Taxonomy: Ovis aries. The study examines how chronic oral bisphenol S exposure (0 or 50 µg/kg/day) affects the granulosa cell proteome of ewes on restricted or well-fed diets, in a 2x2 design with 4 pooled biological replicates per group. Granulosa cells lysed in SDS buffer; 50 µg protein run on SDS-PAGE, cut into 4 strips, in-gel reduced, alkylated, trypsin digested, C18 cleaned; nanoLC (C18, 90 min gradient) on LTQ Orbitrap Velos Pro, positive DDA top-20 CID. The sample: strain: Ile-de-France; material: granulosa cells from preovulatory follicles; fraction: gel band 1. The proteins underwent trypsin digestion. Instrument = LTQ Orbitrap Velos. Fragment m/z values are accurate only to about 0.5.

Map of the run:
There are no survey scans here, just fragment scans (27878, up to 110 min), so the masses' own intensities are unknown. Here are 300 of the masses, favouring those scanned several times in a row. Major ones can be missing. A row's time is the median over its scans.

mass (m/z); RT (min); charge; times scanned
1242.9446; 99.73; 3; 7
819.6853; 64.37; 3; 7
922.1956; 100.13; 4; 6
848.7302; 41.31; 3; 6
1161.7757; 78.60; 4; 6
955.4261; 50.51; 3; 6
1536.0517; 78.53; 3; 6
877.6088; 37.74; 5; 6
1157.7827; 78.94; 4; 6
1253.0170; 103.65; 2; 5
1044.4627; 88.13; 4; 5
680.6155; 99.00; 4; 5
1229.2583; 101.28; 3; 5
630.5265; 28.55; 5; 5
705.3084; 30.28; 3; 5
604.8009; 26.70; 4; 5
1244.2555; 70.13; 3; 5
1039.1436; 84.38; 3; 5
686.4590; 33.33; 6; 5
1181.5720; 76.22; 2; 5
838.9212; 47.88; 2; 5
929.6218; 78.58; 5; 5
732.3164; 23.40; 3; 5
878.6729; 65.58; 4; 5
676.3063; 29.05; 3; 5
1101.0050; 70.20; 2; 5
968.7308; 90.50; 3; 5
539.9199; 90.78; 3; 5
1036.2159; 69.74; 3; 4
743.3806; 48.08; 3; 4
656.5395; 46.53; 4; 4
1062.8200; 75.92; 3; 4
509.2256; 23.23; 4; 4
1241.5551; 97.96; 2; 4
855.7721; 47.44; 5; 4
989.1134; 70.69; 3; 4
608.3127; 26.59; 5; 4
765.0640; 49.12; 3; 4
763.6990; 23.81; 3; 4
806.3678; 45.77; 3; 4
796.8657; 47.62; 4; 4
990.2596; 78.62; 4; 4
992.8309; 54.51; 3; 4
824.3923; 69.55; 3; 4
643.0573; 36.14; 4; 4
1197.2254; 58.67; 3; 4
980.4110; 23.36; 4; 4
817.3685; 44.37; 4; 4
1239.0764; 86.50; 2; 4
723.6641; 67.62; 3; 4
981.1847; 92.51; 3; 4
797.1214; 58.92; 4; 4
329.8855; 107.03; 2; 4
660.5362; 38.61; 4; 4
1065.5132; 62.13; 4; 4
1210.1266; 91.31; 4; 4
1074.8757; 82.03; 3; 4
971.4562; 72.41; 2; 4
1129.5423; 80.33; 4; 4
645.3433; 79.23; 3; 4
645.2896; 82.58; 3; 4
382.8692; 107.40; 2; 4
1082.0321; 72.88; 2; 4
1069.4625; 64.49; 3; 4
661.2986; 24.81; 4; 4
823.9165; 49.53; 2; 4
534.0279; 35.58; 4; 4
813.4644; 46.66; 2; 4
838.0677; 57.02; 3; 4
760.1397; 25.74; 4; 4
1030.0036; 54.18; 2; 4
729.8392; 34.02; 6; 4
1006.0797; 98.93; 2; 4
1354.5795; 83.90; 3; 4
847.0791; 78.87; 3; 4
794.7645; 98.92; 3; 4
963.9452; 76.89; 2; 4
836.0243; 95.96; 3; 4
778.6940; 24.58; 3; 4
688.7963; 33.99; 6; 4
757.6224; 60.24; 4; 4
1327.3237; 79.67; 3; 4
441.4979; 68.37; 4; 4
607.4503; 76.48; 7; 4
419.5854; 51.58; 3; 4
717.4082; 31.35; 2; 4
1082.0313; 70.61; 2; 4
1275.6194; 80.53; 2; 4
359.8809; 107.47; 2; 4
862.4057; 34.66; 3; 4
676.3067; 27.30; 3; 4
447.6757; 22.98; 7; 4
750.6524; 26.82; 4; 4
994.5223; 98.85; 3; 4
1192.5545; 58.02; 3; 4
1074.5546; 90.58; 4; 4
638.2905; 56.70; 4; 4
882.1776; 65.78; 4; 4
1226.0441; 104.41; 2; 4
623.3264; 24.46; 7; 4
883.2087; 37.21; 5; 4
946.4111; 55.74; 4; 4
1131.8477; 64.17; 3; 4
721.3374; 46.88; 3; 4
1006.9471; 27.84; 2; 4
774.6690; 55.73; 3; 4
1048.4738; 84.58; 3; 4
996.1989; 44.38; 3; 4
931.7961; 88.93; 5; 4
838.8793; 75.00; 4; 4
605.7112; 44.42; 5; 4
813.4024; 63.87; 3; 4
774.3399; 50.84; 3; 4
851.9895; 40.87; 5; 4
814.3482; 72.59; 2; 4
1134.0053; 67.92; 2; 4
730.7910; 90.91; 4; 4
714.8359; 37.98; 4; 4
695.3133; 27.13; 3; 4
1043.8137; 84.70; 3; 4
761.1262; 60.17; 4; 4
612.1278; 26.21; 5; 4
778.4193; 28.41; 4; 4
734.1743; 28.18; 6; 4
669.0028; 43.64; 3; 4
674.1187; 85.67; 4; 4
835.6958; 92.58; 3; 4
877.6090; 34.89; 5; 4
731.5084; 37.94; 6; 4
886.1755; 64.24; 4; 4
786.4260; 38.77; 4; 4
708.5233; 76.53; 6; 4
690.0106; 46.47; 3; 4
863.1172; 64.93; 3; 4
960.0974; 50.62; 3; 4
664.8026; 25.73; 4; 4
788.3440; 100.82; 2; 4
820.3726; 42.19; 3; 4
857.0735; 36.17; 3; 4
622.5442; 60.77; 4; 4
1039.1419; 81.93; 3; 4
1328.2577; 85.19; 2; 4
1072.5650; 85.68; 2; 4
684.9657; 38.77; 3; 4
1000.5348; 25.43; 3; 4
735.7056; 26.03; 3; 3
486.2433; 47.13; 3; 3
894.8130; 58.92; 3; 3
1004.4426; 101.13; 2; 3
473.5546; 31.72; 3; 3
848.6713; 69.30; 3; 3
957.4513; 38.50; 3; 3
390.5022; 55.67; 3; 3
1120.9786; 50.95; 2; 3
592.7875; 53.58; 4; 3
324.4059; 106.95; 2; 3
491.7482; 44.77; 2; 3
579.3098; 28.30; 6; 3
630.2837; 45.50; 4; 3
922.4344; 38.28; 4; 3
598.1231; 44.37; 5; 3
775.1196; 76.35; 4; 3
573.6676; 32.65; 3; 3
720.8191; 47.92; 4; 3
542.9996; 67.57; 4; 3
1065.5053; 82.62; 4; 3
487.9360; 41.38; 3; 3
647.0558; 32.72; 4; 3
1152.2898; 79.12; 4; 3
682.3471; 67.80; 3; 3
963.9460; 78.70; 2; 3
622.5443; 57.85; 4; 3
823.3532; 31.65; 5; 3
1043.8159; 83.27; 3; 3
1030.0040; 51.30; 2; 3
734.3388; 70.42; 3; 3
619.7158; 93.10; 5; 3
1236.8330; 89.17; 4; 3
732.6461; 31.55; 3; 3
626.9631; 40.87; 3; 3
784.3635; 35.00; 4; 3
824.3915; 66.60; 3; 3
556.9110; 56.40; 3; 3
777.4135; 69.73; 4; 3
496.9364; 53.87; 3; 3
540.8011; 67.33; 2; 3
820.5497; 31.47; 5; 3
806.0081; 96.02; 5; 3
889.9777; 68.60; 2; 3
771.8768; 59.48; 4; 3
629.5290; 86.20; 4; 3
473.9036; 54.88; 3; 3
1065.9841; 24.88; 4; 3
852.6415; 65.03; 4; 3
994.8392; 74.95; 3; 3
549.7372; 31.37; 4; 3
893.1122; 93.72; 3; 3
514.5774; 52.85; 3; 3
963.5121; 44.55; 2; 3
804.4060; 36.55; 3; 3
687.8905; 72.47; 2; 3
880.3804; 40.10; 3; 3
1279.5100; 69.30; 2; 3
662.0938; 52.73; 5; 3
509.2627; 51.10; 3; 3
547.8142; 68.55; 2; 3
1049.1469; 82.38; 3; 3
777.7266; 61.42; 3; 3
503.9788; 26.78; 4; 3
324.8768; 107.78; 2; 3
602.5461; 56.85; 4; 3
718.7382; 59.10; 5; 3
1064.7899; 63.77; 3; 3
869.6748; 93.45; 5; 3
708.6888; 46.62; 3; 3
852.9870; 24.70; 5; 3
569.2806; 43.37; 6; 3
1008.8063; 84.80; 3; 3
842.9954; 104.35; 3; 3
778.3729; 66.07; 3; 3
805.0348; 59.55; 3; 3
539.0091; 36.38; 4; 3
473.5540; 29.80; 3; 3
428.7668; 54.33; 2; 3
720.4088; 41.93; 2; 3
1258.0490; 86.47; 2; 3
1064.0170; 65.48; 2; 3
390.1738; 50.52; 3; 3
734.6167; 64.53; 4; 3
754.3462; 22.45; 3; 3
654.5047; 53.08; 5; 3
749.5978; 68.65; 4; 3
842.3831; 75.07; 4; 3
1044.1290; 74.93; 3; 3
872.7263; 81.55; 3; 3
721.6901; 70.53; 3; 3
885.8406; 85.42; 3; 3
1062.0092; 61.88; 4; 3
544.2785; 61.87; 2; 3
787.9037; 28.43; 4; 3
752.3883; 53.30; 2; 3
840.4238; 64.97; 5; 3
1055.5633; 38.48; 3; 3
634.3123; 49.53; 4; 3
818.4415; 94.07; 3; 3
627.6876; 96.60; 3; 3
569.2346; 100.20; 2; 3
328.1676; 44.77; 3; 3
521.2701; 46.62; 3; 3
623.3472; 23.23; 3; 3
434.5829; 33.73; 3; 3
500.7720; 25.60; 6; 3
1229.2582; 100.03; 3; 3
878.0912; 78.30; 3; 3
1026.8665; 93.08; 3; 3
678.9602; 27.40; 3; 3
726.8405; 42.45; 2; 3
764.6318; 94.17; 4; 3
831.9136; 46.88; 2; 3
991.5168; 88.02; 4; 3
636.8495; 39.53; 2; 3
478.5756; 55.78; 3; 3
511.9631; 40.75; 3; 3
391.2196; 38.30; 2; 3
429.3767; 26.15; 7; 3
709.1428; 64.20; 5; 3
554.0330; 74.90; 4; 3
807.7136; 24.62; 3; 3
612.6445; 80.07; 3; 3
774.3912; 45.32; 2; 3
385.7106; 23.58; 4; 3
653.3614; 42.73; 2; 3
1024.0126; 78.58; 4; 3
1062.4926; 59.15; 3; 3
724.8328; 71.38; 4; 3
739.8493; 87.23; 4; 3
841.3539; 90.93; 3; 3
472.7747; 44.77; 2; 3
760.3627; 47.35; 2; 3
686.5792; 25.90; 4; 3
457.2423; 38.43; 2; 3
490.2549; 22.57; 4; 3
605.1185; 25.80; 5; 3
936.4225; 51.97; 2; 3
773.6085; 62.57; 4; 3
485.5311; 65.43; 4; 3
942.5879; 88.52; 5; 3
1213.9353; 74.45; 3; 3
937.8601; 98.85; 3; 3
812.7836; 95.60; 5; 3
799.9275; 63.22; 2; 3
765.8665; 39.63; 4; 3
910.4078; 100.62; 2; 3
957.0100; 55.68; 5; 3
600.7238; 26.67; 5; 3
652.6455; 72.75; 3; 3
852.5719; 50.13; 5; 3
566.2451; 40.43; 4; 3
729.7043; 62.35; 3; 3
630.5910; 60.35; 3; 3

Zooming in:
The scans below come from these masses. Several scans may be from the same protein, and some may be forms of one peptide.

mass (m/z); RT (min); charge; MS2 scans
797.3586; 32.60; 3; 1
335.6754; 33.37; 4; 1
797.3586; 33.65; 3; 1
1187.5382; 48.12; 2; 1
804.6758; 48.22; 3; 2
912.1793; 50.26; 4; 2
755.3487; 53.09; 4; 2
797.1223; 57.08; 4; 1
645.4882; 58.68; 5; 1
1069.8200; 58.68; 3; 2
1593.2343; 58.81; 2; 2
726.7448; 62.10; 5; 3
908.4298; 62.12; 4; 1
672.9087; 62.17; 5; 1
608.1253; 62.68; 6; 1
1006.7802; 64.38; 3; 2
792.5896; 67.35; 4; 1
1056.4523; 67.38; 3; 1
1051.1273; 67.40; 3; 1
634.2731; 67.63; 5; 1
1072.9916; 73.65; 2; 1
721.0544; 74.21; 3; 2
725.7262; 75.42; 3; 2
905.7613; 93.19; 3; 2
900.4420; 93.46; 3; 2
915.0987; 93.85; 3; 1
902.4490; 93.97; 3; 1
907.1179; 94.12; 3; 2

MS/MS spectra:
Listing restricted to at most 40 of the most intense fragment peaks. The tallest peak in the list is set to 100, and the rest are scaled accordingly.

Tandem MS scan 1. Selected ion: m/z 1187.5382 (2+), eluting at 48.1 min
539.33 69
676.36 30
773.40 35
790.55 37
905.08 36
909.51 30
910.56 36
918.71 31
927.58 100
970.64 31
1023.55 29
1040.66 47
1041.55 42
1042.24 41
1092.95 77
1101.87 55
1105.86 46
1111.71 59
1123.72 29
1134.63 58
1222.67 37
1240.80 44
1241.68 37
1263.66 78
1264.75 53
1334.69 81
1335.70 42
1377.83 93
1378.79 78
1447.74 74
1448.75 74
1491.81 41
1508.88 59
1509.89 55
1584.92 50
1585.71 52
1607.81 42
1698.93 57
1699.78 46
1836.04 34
Call: GDTYAC(cam)VVMHEALHNHYTQK, probability 99%
Protein: Uncharacterized protein (A0AC11DIZ4)
Peak assignments:
539.33  y_4
676.36  y_5
790.55  y_6
918.71  b_16^2+
927.58  y_7
1023.55  y_8-NH3
1040.66  y_8
1101.87  y_18^2+
1111.71  y_9
1134.63  b_10
1240.80  y_10
1241.68  y_10 13C
1263.66  b_11
1264.75  b_11 13C
1334.69  b_12
1335.70  b_12 13C
1377.83  y_11
1378.79  y_11 13C
1447.74  b_13
1448.75  b_13 13C
1508.88  y_12
1509.89  y_12 13C
1584.92  b_14
1607.81  y_13
1698.93  b_15
1699.78  b_15 13C
1836.04  b_16

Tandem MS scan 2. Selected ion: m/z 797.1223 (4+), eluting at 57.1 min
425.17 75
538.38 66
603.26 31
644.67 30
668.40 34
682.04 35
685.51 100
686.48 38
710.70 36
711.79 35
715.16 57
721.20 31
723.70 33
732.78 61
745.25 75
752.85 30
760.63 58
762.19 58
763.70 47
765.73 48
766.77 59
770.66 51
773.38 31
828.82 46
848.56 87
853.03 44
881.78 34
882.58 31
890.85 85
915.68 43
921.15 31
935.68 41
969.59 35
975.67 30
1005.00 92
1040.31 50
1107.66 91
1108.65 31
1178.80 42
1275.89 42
Call: ARQPESEDKYGTTTSQLDADGSYFLYSR, probability 90%
Protein: Uncharacterized protein (A0AC11DIZ4)
Peak assignments:
538.38  y_4
682.04  b_12^2+
685.51  y_5
686.48  y_5 13C
848.56  y_6
890.85  b_16^2+
935.68  y_7
975.67  b_26^3+ or y_8-NH3
1040.31  b_19^2+
1107.66  y_9
1108.65  y_9 13C
1178.80  y_10

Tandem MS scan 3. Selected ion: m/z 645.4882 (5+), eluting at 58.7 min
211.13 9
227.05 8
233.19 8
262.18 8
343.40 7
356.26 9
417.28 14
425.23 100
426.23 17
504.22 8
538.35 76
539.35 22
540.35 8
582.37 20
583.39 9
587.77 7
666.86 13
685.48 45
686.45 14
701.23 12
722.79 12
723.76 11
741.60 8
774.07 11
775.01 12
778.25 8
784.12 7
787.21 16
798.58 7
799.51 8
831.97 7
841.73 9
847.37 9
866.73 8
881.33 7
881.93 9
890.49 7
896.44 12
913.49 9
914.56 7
Call: ARQPESEDKYGTTTSQLDADGSYFLYSR plus a calcium ion in place of two protons (+37.947 Da), site not determined, probability 40%; or anything else, probability 60%
Protein: Uncharacterized protein (A0AC11DIZ4), if the peptide is right
Peak assignments:
211.13  b_2-NH3
262.18  y_2
343.40  y_5^2+
356.26  b_3
425.23  y_3
426.23  y_3 13C
538.35  y_4
539.35  y_4 13C
582.37  b_5
583.39  b_5 13C
685.48  y_5
686.45  y_5 13C
774.07  b_14-H2O^2+
798.58  b_7
847.37  b_23^3+
890.49  b_16^2+
896.44  b_8-NH3 or b_24^3+
913.49  b_8

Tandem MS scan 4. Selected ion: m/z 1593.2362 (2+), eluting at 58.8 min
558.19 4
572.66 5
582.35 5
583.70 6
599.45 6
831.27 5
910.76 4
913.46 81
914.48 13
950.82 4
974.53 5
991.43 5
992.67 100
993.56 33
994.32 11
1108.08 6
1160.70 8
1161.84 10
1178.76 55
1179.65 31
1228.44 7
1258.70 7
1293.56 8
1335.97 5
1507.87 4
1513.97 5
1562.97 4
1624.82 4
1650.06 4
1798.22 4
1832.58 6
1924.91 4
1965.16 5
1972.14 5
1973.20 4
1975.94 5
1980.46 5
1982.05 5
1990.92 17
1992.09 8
Call: ARQPESEDKYGTTTSQLDADGSYFLYSR, probability 90%
Protein: Uncharacterized protein (A0AC11DIZ4)
Peak assignments:
582.35  b_5
913.46  b_8
914.48  b_8 13C
974.53  y_8-H2O
992.67  y_8
993.56  y_8 13C
1160.70  y_10-H2O
1178.76  y_10
1179.65  y_10 13C
1293.56  y_11
1924.91  y_17
1965.16  y_18-NH3
1982.05  y_18
1990.92  b_18-NH3
1992.09  b_18-NH3 13C

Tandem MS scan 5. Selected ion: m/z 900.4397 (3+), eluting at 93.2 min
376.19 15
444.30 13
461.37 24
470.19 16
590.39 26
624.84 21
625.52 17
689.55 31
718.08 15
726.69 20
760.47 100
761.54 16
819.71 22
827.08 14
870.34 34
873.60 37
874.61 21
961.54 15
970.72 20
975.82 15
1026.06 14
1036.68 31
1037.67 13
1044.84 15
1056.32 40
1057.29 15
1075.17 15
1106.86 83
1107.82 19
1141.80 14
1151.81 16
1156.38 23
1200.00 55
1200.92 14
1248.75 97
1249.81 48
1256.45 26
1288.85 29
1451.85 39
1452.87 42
Call: no peptide assigned

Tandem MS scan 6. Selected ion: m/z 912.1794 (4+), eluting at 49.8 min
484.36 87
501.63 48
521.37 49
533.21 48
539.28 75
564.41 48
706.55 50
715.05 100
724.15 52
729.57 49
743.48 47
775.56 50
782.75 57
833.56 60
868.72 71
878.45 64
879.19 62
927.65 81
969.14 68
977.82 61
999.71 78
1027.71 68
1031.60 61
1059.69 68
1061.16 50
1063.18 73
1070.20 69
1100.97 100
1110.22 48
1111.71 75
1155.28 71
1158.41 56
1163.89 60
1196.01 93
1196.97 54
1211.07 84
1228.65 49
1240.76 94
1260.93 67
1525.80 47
Compared with scan 1, the neutral mass is about 1271.63 Da heavier. Recurring here: that scan's y_4, y_7, y_9 and y_10.
Call: LRVDKNSWQEGDTYAC(cam)VVM(ox)HEALHNHYTQK, probability 90%
Protein: Uncharacterized protein (A0AC11DIZ4)
Peak assignments:
484.36  b_4
539.28  y_4
564.41  b_9^2+
715.05  b_12^2+
927.65  y_7
977.82  y_16^2+
999.71  b_8
1111.71  y_9
1196.01  y_20^2+
1240.76  y_10

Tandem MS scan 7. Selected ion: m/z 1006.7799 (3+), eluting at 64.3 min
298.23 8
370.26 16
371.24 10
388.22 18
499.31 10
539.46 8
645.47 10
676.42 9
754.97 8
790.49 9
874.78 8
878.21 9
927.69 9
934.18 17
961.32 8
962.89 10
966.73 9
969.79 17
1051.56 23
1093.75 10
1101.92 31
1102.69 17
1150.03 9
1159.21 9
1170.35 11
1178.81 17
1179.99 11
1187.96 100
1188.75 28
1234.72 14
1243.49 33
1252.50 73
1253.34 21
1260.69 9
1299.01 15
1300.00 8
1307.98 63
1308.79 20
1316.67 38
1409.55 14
Compared with scan 1, the neutral mass is about 644.26 Da heavier. Recurring here: scan 1's y_4, y_5, y_6, y_7 and y_18^2+.
Call: NSWQEGDTYAC(cam)VVMHEALHNHYTQK, probability 99%
Protein: Uncharacterized protein (A0AC11DIZ4)
Peak assignments:
370.26  b_3-H2O
388.22  b_3
499.31  b_4-NH3
539.46  y_4
645.47  b_5
676.42  y_5
754.97  y_12^2+
790.49  y_6
927.69  y_7
934.18  y_15^2+
961.32  y_16-NH3^2+
969.79  y_16^2+
1101.92  y_18^2+
1150.03  y_19-H2O^2+
1159.21  y_19^2+
1187.96  y_20^2+
1252.50  y_21^2+
1409.55  y_23^2+

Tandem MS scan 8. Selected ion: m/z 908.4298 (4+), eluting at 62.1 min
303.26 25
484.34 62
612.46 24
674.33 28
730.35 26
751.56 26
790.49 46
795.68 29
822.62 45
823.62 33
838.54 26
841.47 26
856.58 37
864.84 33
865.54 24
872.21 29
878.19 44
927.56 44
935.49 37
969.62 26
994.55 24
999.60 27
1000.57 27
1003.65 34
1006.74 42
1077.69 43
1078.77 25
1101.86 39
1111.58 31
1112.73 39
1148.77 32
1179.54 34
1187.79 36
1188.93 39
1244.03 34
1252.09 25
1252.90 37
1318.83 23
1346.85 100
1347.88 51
Call: LRVDKNSWQEGDTYAC(cam)VVMHEALHNHYTQK with an M+1 precursor, probability 80%; or LRVDKN(deam)SWQEGDTYAC(cam)VVMHEALHNHYTQK, probability 5%; or anything else, probability 15%
A deamidated peptide is hard to tell from a heavier isotope of the unmodified one.
Protein: Uncharacterized protein (A0AC11DIZ4)
Peak assignments for the first candidate:
484.34  b_4
612.46  b_5
790.49  y_6
795.68  b_7-H2O or y_13-H2O^2+
878.19  y_22^3+
927.56  y_7
969.62  y_16^2+
999.60  b_8
1101.86  y_18^2+
1111.58  y_9
1187.79  y_20^2+
1252.09  y_21^2+

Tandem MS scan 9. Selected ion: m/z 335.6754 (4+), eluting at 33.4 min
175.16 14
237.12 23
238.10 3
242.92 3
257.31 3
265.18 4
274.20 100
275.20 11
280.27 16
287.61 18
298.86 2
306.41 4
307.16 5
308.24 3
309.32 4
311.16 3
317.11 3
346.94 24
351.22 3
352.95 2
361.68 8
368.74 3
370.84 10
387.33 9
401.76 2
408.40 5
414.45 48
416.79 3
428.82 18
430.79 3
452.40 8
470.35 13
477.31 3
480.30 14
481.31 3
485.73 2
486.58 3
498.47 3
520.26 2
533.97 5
Call: unknown

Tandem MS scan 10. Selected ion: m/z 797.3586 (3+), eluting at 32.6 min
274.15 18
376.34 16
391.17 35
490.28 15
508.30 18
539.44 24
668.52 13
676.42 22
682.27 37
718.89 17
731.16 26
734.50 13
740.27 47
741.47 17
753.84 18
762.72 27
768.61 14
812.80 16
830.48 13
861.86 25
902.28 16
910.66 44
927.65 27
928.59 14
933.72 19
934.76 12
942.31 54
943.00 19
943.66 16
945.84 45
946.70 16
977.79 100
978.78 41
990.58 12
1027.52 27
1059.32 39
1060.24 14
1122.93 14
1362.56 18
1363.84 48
Relative to scan 1, the neutral mass is about 15.99 Da heavier. Shared peaks include that scan's y_4, y_5 and y_7.
Call: GDTYAC(cam)VVM(ox)HEALHNHYTQK, probability 99%
Protein: Uncharacterized protein (A0AC11DIZ4)
Peak assignments:
274.15  b_3
376.34  y_3
490.28  b_5-H2O
508.30  b_5
539.44  y_4
676.42  y_5
740.27  y_18^3+
812.80  y_13^2+
861.86  y_14^2+
927.65  y_7
928.59  y_7 13C
942.31  y_15^2+
977.79  y_16^2+
1059.32  y_17^2+
1122.93  b_19^2+

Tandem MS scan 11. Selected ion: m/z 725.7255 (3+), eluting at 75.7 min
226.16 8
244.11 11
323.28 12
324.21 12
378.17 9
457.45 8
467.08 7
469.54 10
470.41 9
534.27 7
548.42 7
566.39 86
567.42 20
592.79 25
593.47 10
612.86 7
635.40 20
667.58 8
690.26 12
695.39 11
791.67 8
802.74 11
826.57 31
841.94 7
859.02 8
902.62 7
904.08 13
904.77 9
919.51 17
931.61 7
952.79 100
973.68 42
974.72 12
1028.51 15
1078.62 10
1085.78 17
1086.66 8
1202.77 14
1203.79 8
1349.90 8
Call: C(pam)PPPELPGGPSVFIFPPKPK, probability 40%; or anything else, probability 60%
Protein: Uncharacterized protein (A0AC11DIZ4), if the peptide is right
Peak assignments:
244.11  y_2 or a_2
469.54  y_4
548.42  y_5-H2O
566.39  y_5
567.42  y_5 13C
592.79  b_12-H2O^2+
635.40  y_18^3+
695.39  y_6-H2O
826.57  y_7
902.62  b_17^2+
904.08  y_17^2+
919.51  b_9
952.79  y_18^2+
973.68  y_8
974.72  y_8 13C
1202.77  b_12
1203.79  b_12 13C
1349.90  b_13

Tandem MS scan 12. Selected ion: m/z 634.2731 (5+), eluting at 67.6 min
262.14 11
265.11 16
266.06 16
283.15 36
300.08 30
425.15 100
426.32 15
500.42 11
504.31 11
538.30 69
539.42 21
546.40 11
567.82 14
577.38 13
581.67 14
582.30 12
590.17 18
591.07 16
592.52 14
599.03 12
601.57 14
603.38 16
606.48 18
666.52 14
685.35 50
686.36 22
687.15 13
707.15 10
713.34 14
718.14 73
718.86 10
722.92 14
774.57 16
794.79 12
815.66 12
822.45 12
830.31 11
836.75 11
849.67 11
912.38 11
Call: NGQPESEDKYGTTTSQLDADGSYFLYSR with a calcium ion in place of two protons (+37.947 Da); the site is not settled, probability 40%; or anything else, probability 60%
Protein: Uncharacterized protein (A0AC11DIZ4), if the peptide is right
Peak assignments:
262.14  y_2
283.15  b_3-NH3
300.08  b_3
425.15  y_3
426.32  y_3 13C
538.30  y_4
539.42  y_4 13C
603.38  b_11^2+
666.52  y_11^2+
685.35  y_5
686.36  y_5 13C
722.92  y_12^2+
830.31  y_14^2+ or y_6-H2O

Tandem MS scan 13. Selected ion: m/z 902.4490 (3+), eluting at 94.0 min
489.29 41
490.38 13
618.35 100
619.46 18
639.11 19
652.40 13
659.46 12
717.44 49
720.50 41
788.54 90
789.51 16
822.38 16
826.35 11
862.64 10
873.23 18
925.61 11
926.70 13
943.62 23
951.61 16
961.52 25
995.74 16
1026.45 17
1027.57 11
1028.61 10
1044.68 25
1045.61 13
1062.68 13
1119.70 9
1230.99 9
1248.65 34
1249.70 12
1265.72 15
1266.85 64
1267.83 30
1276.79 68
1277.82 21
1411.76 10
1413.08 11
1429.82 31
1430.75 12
Call: STLSVTC(cam)LVTGFYPDYIAVEWQR, probability 90%
Protein: Uncharacterized protein (A0AC11DIZ4)
Peak assignments:
489.29  y_3
490.38  y_3 13C
618.35  y_4
619.46  y_4 13C
639.11  y_10^2+
717.44  y_5
720.50  y_11^2+
788.54  y_6
789.51  y_6 13C
822.38  y_13^2+
862.64  b_8
873.23  y_14^2+
943.62  b_9-H2O
961.52  b_9
1044.68  b_19^2+ or b_10-H2O
1062.68  b_10
1119.70  b_11
1276.79  y_10
1277.82  y_10 13C
1411.76  b_13-H2O
1429.82  b_13
1430.75  b_13 13C

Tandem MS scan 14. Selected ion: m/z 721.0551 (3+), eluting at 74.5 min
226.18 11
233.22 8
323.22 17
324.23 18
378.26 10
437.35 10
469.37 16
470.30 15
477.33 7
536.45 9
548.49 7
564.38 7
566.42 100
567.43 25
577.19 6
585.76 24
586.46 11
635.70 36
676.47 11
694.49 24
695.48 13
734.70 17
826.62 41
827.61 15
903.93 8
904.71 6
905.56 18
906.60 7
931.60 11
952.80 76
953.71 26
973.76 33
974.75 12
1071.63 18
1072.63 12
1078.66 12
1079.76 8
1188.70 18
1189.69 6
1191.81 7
Call: C(cam)PPPELPGGPSVFIFPPKPK, probability 90%
Protein: Uncharacterized protein (A0AC11DIZ4)
Peak assignments:
469.37  y_4
536.45  b_11-H2O^2+
548.49  y_5-H2O
566.42  y_5
567.43  y_5 13C
635.70  y_18^3+
676.47  b_6-H2O
694.49  b_6
734.70  y_14^2+
826.62  y_7
827.61  y_7 13C
903.93  y_17^2+
905.56  b_9
906.60  b_9 13C
952.80  y_18^2+
973.76  y_8
974.75  y_8 13C
1071.63  b_11-H2O
1072.63  b_11-H2O 13C
1188.70  b_12
1189.69  b_12 13C

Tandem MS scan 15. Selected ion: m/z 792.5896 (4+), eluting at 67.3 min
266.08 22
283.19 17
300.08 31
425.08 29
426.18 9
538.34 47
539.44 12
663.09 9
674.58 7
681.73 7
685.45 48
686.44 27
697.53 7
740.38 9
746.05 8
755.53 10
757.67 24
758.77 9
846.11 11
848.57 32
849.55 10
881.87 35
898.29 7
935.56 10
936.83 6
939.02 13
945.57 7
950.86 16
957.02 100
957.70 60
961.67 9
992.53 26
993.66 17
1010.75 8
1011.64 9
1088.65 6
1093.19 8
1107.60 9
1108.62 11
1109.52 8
Call: unassigned

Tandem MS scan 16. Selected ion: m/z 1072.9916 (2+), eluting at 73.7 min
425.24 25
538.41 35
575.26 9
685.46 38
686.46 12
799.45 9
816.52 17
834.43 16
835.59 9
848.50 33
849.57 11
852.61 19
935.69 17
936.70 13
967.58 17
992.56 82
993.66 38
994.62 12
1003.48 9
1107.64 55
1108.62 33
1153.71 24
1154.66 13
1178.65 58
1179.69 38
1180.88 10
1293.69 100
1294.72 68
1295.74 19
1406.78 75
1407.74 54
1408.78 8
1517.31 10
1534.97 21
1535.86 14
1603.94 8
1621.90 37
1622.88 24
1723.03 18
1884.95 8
Compared with scan 4, the neutral mass is about 1040.49 Da lighter. The peaks in common include scan 4's y_8, y_10 and y_11.
Call: YGTTTSQLDADGSYFLYSR, probability 99%
Protein: Uncharacterized protein (A0AC11DIZ4)
Peak assignments:
425.24  y_3
538.41  y_4
685.46  y_5
686.46  y_5 13C
834.43  b_8-H2O
848.50  y_6
849.57  y_6 13C
852.61  b_8
935.69  y_7
967.58  b_9
992.56  y_8
993.66  y_8 13C
1107.64  y_9
1108.62  y_9 13C
1153.71  b_11
1154.66  b_11 13C
1178.65  y_10
1179.69  y_10 13C
1293.69  y_11
1294.72  y_11 13C
1406.78  y_12
1407.74  y_12 13C
1534.97  y_13
1535.86  y_13 13C
1603.94  y_14-H2O
1621.90  y_14
1622.88  y_14 13C
1723.03  y_15

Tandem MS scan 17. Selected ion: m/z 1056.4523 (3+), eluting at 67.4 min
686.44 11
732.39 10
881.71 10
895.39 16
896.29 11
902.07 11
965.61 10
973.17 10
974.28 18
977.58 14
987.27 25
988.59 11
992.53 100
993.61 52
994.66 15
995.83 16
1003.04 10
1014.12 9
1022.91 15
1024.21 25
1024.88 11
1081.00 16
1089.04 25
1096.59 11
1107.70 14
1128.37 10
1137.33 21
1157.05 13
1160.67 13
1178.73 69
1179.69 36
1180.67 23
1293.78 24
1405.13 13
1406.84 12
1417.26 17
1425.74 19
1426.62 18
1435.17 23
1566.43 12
Call: NGQPESEDKYGTTTSQLDADGSYFLYSR with a calcium ion in place of two protons (+37.947 Da) (unlocalised), probability 40%; or anything else, probability 60%
Protein: Uncharacterized protein (A0AC11DIZ4), if the peptide is right
Peak assignments:
881.71  b_16^2+
895.39  b_8
896.29  b_8 13C
992.53  y_8
993.61  y_8 13C
995.83  b_18^2+
1107.70  y_9
1128.37  y_20-H2O^2+
1137.33  y_20^2+
1160.67  b_22^2+ or y_10-H2O
1178.73  y_10
1179.69  y_10 13C
1293.78  y_11
1406.84  y_12

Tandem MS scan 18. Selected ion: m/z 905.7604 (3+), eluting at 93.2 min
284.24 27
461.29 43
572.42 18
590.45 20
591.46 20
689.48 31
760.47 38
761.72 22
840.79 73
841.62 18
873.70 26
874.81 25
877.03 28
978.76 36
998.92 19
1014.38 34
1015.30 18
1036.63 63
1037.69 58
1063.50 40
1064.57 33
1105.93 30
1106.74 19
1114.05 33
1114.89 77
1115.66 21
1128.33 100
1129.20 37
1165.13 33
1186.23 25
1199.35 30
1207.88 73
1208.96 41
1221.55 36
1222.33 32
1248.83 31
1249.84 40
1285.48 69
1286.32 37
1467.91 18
Call: STLSVTC(cam)LVTGFYPDYIAVEWQK and a calcium ion in place of two protons (+37.947 Da), position not fixed by the fragments, probability 40%; or anything else, probability 60%
Protein: Uncharacterized protein (A0AC11DIZ4), if the peptide is right
Peak assignments:
284.24  b_3-H2O
461.29  y_3
590.45  y_4
689.48  y_5
760.47  y_6
840.79  b_15^2+
873.70  y_7
978.76  b_17^2+
1014.38  b_18^2+
1036.63  y_8
1063.50  b_19^2+
1114.89  y_18^2+
1128.33  b_20^2+
1207.88  y_20^2+
1221.55  b_21^2+
1285.48  b_22^2+

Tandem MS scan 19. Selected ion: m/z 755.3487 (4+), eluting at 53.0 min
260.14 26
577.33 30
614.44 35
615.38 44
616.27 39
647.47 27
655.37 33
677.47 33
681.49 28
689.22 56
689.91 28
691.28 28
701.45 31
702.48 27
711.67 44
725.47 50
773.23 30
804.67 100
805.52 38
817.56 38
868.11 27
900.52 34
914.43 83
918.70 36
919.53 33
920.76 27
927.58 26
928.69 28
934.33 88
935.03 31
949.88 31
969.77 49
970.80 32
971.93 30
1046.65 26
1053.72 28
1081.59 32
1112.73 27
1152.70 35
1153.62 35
Call: SSWQRGDTYAC(cam)VVMHEALHNHYTQK, probability 90%
Protein: Uncharacterized protein (A0AC11DIZ4)
Peak assignments:
701.45  y_17^3+
773.23  y_19^3+
804.67  y_13^2+
817.56  b_7
900.52  b_8-H2O
918.70  b_8
927.58  y_7
934.33  y_15^2+
969.77  y_16^2+
1046.65  b_18^2+
1053.72  a_9
1081.59  b_9
1152.70  b_10

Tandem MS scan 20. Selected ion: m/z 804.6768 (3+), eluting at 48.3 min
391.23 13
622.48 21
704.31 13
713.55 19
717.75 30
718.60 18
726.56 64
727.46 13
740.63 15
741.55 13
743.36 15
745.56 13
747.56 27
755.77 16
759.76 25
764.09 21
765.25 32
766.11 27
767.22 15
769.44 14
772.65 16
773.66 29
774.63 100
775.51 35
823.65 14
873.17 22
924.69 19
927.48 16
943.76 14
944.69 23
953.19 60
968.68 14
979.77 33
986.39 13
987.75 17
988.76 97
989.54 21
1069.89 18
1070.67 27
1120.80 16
Call: GDTYAC(cam)VVMHEALHNHYTQK with a calcium ion in place of two protons (+37.947 Da); the site is not settled, probability 40%; or anything else, probability 60%
Protein: Uncharacterized protein (A0AC11DIZ4), if the peptide is right
Peak assignments:
743.36  b_13^2+
747.56  y_18^3+
823.65  y_13^2+
873.17  y_14^2+
927.48  y_7
953.19  y_15^2+
988.76  y_16^2+
1069.89  y_17^2+ or b_18^2+
1120.80  y_18^2+

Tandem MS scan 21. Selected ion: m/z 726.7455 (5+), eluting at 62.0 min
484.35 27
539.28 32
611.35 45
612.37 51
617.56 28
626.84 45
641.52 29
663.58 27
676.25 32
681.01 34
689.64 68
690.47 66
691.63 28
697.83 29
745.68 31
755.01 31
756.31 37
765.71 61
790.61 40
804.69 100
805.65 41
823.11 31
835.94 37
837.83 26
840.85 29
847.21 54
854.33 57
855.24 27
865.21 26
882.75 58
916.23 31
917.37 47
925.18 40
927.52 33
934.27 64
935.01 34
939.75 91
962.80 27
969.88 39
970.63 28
Compared with scan 6, this peptide measures about 16.00 Da lighter. The peaks in common include scan 6's b_4, y_4 and y_7. Moved by the same mass, divided by the ion's charge: that scan's y_16^2+ to 969.88.
Call: LRVDKNSWQEGDTYAC(cam)VVMHEALHNHYTQK, probability 99%
Protein: Uncharacterized protein (A0AC11DIZ4)
Peak assignments:
484.35  b_4
539.28  y_4
612.37  b_5
676.25  y_5
790.61  y_6
882.75  b_15^2+
927.52  y_7
934.27  y_15^2+
962.80  b_16^2+ or y_24-H2O^3+
969.88  y_16^2+

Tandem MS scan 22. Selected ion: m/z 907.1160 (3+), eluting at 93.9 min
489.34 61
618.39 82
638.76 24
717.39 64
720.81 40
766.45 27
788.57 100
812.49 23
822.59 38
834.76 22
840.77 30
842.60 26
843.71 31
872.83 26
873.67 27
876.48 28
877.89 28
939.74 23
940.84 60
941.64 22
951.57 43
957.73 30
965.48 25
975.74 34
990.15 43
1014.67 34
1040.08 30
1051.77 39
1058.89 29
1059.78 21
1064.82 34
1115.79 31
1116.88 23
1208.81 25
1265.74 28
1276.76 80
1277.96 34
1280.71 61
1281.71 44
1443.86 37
Compared with scan 13, the neutral mass is about 14.00 Da heavier. Shared peaks include scan 13's y_3, y_4, y_5, y_6, y_10, y_11^2+, y_13^2+ and y_14^2+. Shifted by that mass: that scan's b_8 to 876.48, b_9 to 975.74, b_13 to 1443.86.
Call: STLSVTC(pam)LVTGFYPDYIAVEWQR, probability 65%; or anything else, probability 35%
Protein: Uncharacterized protein (A0AC11DIZ4), if the peptide is right
Peak assignments:
489.34  y_3
618.39  y_4
717.39  y_5
720.81  y_11^2+
788.57  y_6
822.59  y_13^2+
872.83  y_14^2+
876.48  b_8
957.73  b_17-H2O^2+ or b_9-H2O
975.74  b_9
1051.77  b_19^2+
1064.82  y_8
1276.76  y_10
1277.96  y_10 13C
1280.71  b_12
1281.71  b_12 13C
1443.86  b_13

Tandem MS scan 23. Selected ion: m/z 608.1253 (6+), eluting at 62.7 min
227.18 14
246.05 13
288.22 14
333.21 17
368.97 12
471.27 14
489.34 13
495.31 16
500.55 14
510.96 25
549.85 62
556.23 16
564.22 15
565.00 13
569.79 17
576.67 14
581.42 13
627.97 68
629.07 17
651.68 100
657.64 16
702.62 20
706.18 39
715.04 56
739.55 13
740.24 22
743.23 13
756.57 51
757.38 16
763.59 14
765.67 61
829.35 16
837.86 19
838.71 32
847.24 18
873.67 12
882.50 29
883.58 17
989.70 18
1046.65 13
Call: LRVDKNSWQEGDTYAC(cam)VVMHE(me)ALHNHYTQK, probability 25%; or anything else, probability 75%
Protein: Uncharacterized protein (A0AC11DIZ4), if the peptide is right
Peak assignments:
500.55  b_8^2+
564.22  b_9^2+
627.97  y_15^3+ or y_10^2+
651.68  y_16^3+
657.64  b_11^2+
715.04  b_12^2+
739.55  y_18^3+
765.67  b_13^2+
847.24  b_14^2+
882.50  b_15^2+ or y_22^3+

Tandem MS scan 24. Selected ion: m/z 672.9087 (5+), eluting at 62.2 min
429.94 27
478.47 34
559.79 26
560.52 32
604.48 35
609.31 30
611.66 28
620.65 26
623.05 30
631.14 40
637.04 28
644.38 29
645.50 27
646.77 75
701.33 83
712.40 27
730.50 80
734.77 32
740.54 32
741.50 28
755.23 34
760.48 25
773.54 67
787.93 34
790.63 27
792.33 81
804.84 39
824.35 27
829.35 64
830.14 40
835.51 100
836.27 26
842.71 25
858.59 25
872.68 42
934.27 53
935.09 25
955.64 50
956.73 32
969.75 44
Compared with scan 21, the neutral mass is about 269.18 Da lighter. Recurring here: scan 21's y_6, y_15^2+ and y_16^2+.
Call: VDKNSWQEGDTYAC(cam)VVMHEALHNHYTQK, probability 90%
Protein: Uncharacterized protein (A0AC11DIZ4)
Peak assignments:
429.94  b_7^2+
646.77  y_16^3+
701.33  y_17^3+
712.40  b_12^2+ or b_6-H2O
730.50  b_6
790.63  y_6
792.33  y_20^3+
858.59  b_7
934.27  y_15^2+
969.75  y_16^2+

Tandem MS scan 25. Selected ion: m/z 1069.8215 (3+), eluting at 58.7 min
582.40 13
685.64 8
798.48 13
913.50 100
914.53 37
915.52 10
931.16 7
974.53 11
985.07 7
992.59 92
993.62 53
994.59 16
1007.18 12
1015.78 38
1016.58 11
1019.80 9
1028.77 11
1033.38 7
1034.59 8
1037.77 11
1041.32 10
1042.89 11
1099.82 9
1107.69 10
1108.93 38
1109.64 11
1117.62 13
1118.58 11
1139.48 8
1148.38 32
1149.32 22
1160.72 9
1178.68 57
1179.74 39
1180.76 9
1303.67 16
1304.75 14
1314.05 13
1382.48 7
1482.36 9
Call: ARQPESEDKYGTTTSQLDADGSYFLYSR plus a sodium ion in place of a proton (+21.982 Da), site not determined, probability 40%; or anything else, probability 60%
Protein: Uncharacterized protein (A0AC11DIZ4), if the peptide is right
Peak assignments:
582.40  b_5
685.64  y_5
798.48  b_7
913.50  b_8
914.53  b_8 13C
992.59  y_8
993.62  y_8 13C
1015.78  b_18^2+
1099.82  b_20-H2O^2+
1107.69  y_9
1108.93  b_20^2+
1148.38  y_20^2+
1160.72  y_10-H2O
1178.68  y_10
1179.74  y_10 13C
1314.05  y_23^2+

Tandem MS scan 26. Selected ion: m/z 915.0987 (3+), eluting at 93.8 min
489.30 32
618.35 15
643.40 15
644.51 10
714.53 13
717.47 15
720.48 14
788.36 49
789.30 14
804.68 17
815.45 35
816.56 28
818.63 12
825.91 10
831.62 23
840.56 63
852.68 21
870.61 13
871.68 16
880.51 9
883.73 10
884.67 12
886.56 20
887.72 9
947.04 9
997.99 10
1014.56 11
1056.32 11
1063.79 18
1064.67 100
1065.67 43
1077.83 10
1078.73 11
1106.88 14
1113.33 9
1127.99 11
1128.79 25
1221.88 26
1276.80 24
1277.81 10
Call: none found

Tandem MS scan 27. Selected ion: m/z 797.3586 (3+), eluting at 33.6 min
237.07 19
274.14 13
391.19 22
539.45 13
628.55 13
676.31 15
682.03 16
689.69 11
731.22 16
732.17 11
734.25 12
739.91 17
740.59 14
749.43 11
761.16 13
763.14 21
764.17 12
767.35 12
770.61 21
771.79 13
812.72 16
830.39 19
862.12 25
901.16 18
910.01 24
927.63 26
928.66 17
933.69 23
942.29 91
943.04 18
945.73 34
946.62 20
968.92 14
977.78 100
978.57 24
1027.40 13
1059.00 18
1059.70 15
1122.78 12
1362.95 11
Same precursor as scan 10. Shared peaks include that scan's b_19^2+, y_4, y_5, y_7, y_13^2+, y_14^2+, y_15^2+ and y_16^2+.
Call: GDTYAC(cam)VVM(ox)HEALHNHYTQK, probability 99%
Protein: Uncharacterized protein (A0AC11DIZ4)
Peak assignments:
274.14  b_3
539.45  y_4
628.55  y_15^3+
676.31  y_5
689.69  y_11^2+
763.14  y_12^2+
767.35  b_7
812.72  y_13^2+
862.12  y_14^2+
927.63  y_7
928.66  y_7 13C
942.29  y_15^2+
977.78  y_16^2+
1122.78  b_19^2+

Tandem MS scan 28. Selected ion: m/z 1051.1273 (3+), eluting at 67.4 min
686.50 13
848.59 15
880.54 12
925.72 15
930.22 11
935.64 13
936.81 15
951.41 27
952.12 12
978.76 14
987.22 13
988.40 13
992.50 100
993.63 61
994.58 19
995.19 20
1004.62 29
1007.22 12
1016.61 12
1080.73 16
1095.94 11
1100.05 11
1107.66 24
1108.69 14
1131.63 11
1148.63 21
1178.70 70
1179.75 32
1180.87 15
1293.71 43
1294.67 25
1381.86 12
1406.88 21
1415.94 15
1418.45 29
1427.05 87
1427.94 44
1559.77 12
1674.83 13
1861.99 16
Call: unidentified

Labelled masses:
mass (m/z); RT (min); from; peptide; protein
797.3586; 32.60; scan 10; GDTYAC(cam)VVM(ox)HEALHNHYTQK; Uncharacterized protein (A0AC11DIZ4)
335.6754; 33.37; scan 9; no label; -
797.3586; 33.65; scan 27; GDTYAC(cam)VVM(ox)HEALHNHYTQK; Uncharacterized protein (A0AC11DIZ4)
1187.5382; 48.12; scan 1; GDTYAC(cam)VVMHEALHNHYTQK; Uncharacterized protein (A0AC11DIZ4)
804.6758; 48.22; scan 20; GDTYAC(cam)VVMHEALHNHYTQK, carrying a calcium ion in place of two protons (+37.947 Da) at an undetermined site (only a guess); Uncharacterized protein (A0AC11DIZ4), if the peptide is right
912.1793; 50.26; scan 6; LRVDKNSWQEGDTYAC(cam)VVM(ox)HEALHNHYTQK; Uncharacterized protein (A0AC11DIZ4)
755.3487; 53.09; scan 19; SSWQRGDTYAC(cam)VVMHEALHNHYTQK; Uncharacterized protein (A0AC11DIZ4)
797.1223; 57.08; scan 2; ARQPESEDKYGTTTSQLDADGSYFLYSR; Uncharacterized protein (A0AC11DIZ4)
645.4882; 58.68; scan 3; ARQPESEDKYGTTTSQLDADGSYFLYSR plus a calcium ion in place of two protons (+37.947 Da), site not determined (only a guess); Uncharacterized protein (A0AC11DIZ4), if the peptide is right
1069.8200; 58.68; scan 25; ARQPESEDKYGTTTSQLDADGSYFLYSR plus a sodium ion in place of a proton (+21.982 Da), site not determined (only a guess); Uncharacterized protein (A0AC11DIZ4), if the peptide is right
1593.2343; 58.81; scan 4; ARQPESEDKYGTTTSQLDADGSYFLYSR; Uncharacterized protein (A0AC11DIZ4)
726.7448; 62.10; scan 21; LRVDKNSWQEGDTYAC(cam)VVMHEALHNHYTQK; Uncharacterized protein (A0AC11DIZ4)
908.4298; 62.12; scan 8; LRVDKNSWQEGDTYAC(cam)VVMHEALHNHYTQK with an M+1 precursor (uncertain); Uncharacterized protein (A0AC11DIZ4)
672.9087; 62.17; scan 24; VDKNSWQEGDTYAC(cam)VVMHEALHNHYTQK; Uncharacterized protein (A0AC11DIZ4)
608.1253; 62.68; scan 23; LRVDKNSWQEGDTYAC(cam)VVMHE(me)ALHNHYTQK (only a guess); Uncharacterized protein (A0AC11DIZ4), if the peptide is right
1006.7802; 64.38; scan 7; NSWQEGDTYAC(cam)VVMHEALHNHYTQK; Uncharacterized protein (A0AC11DIZ4)
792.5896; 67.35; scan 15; no label; -
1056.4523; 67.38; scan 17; NGQPESEDKYGTTTSQLDADGSYFLYSR plus a calcium ion in place of two protons (+37.947 Da), site not determined (only a guess); Uncharacterized protein (A0AC11DIZ4), if the peptide is right
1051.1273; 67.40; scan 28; no label; -
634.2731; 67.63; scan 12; NGQPESEDKYGTTTSQLDADGSYFLYSR plus a calcium ion in place of two protons (+37.947 Da), site not determined (only a guess); Uncharacterized protein (A0AC11DIZ4), if the peptide is right
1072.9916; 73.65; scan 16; YGTTTSQLDADGSYFLYSR; Uncharacterized protein (A0AC11DIZ4)
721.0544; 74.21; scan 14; C(cam)PPPELPGGPSVFIFPPKPK; Uncharacterized protein (A0AC11DIZ4)
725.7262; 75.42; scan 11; C(pam)PPPELPGGPSVFIFPPKPK (only a guess); Uncharacterized protein (A0AC11DIZ4), if the peptide is right
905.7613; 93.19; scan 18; STLSVTC(cam)LVTGFYPDYIAVEWQK plus a calcium ion in place of two protons (+37.947 Da), site not determined (only a guess); Uncharacterized protein (A0AC11DIZ4), if the peptide is right
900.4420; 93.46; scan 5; no label; -
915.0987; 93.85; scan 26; no label; -
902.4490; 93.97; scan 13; STLSVTC(cam)LVTGFYPDYIAVEWQR; Uncharacterized protein (A0AC11DIZ4)
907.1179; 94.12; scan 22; STLSVTC(pam)LVTGFYPDYIAVEWQR (uncertain); Uncharacterized protein (A0AC11DIZ4), if the peptide is right

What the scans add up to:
- Scans 1, 2, 4, 6, 7, 8, 10, 13, 14, 16, 19, 21, 24 and 27: 9 peptides of Uncharacterized protein (A0AC11DIZ4). These scans cover residues 79-98, 243-291, 536-586 and 592-616 of its 624 residues. Scans 3, 11, 12, 17, 18, 20, 22, 23 and 25 may belong here too.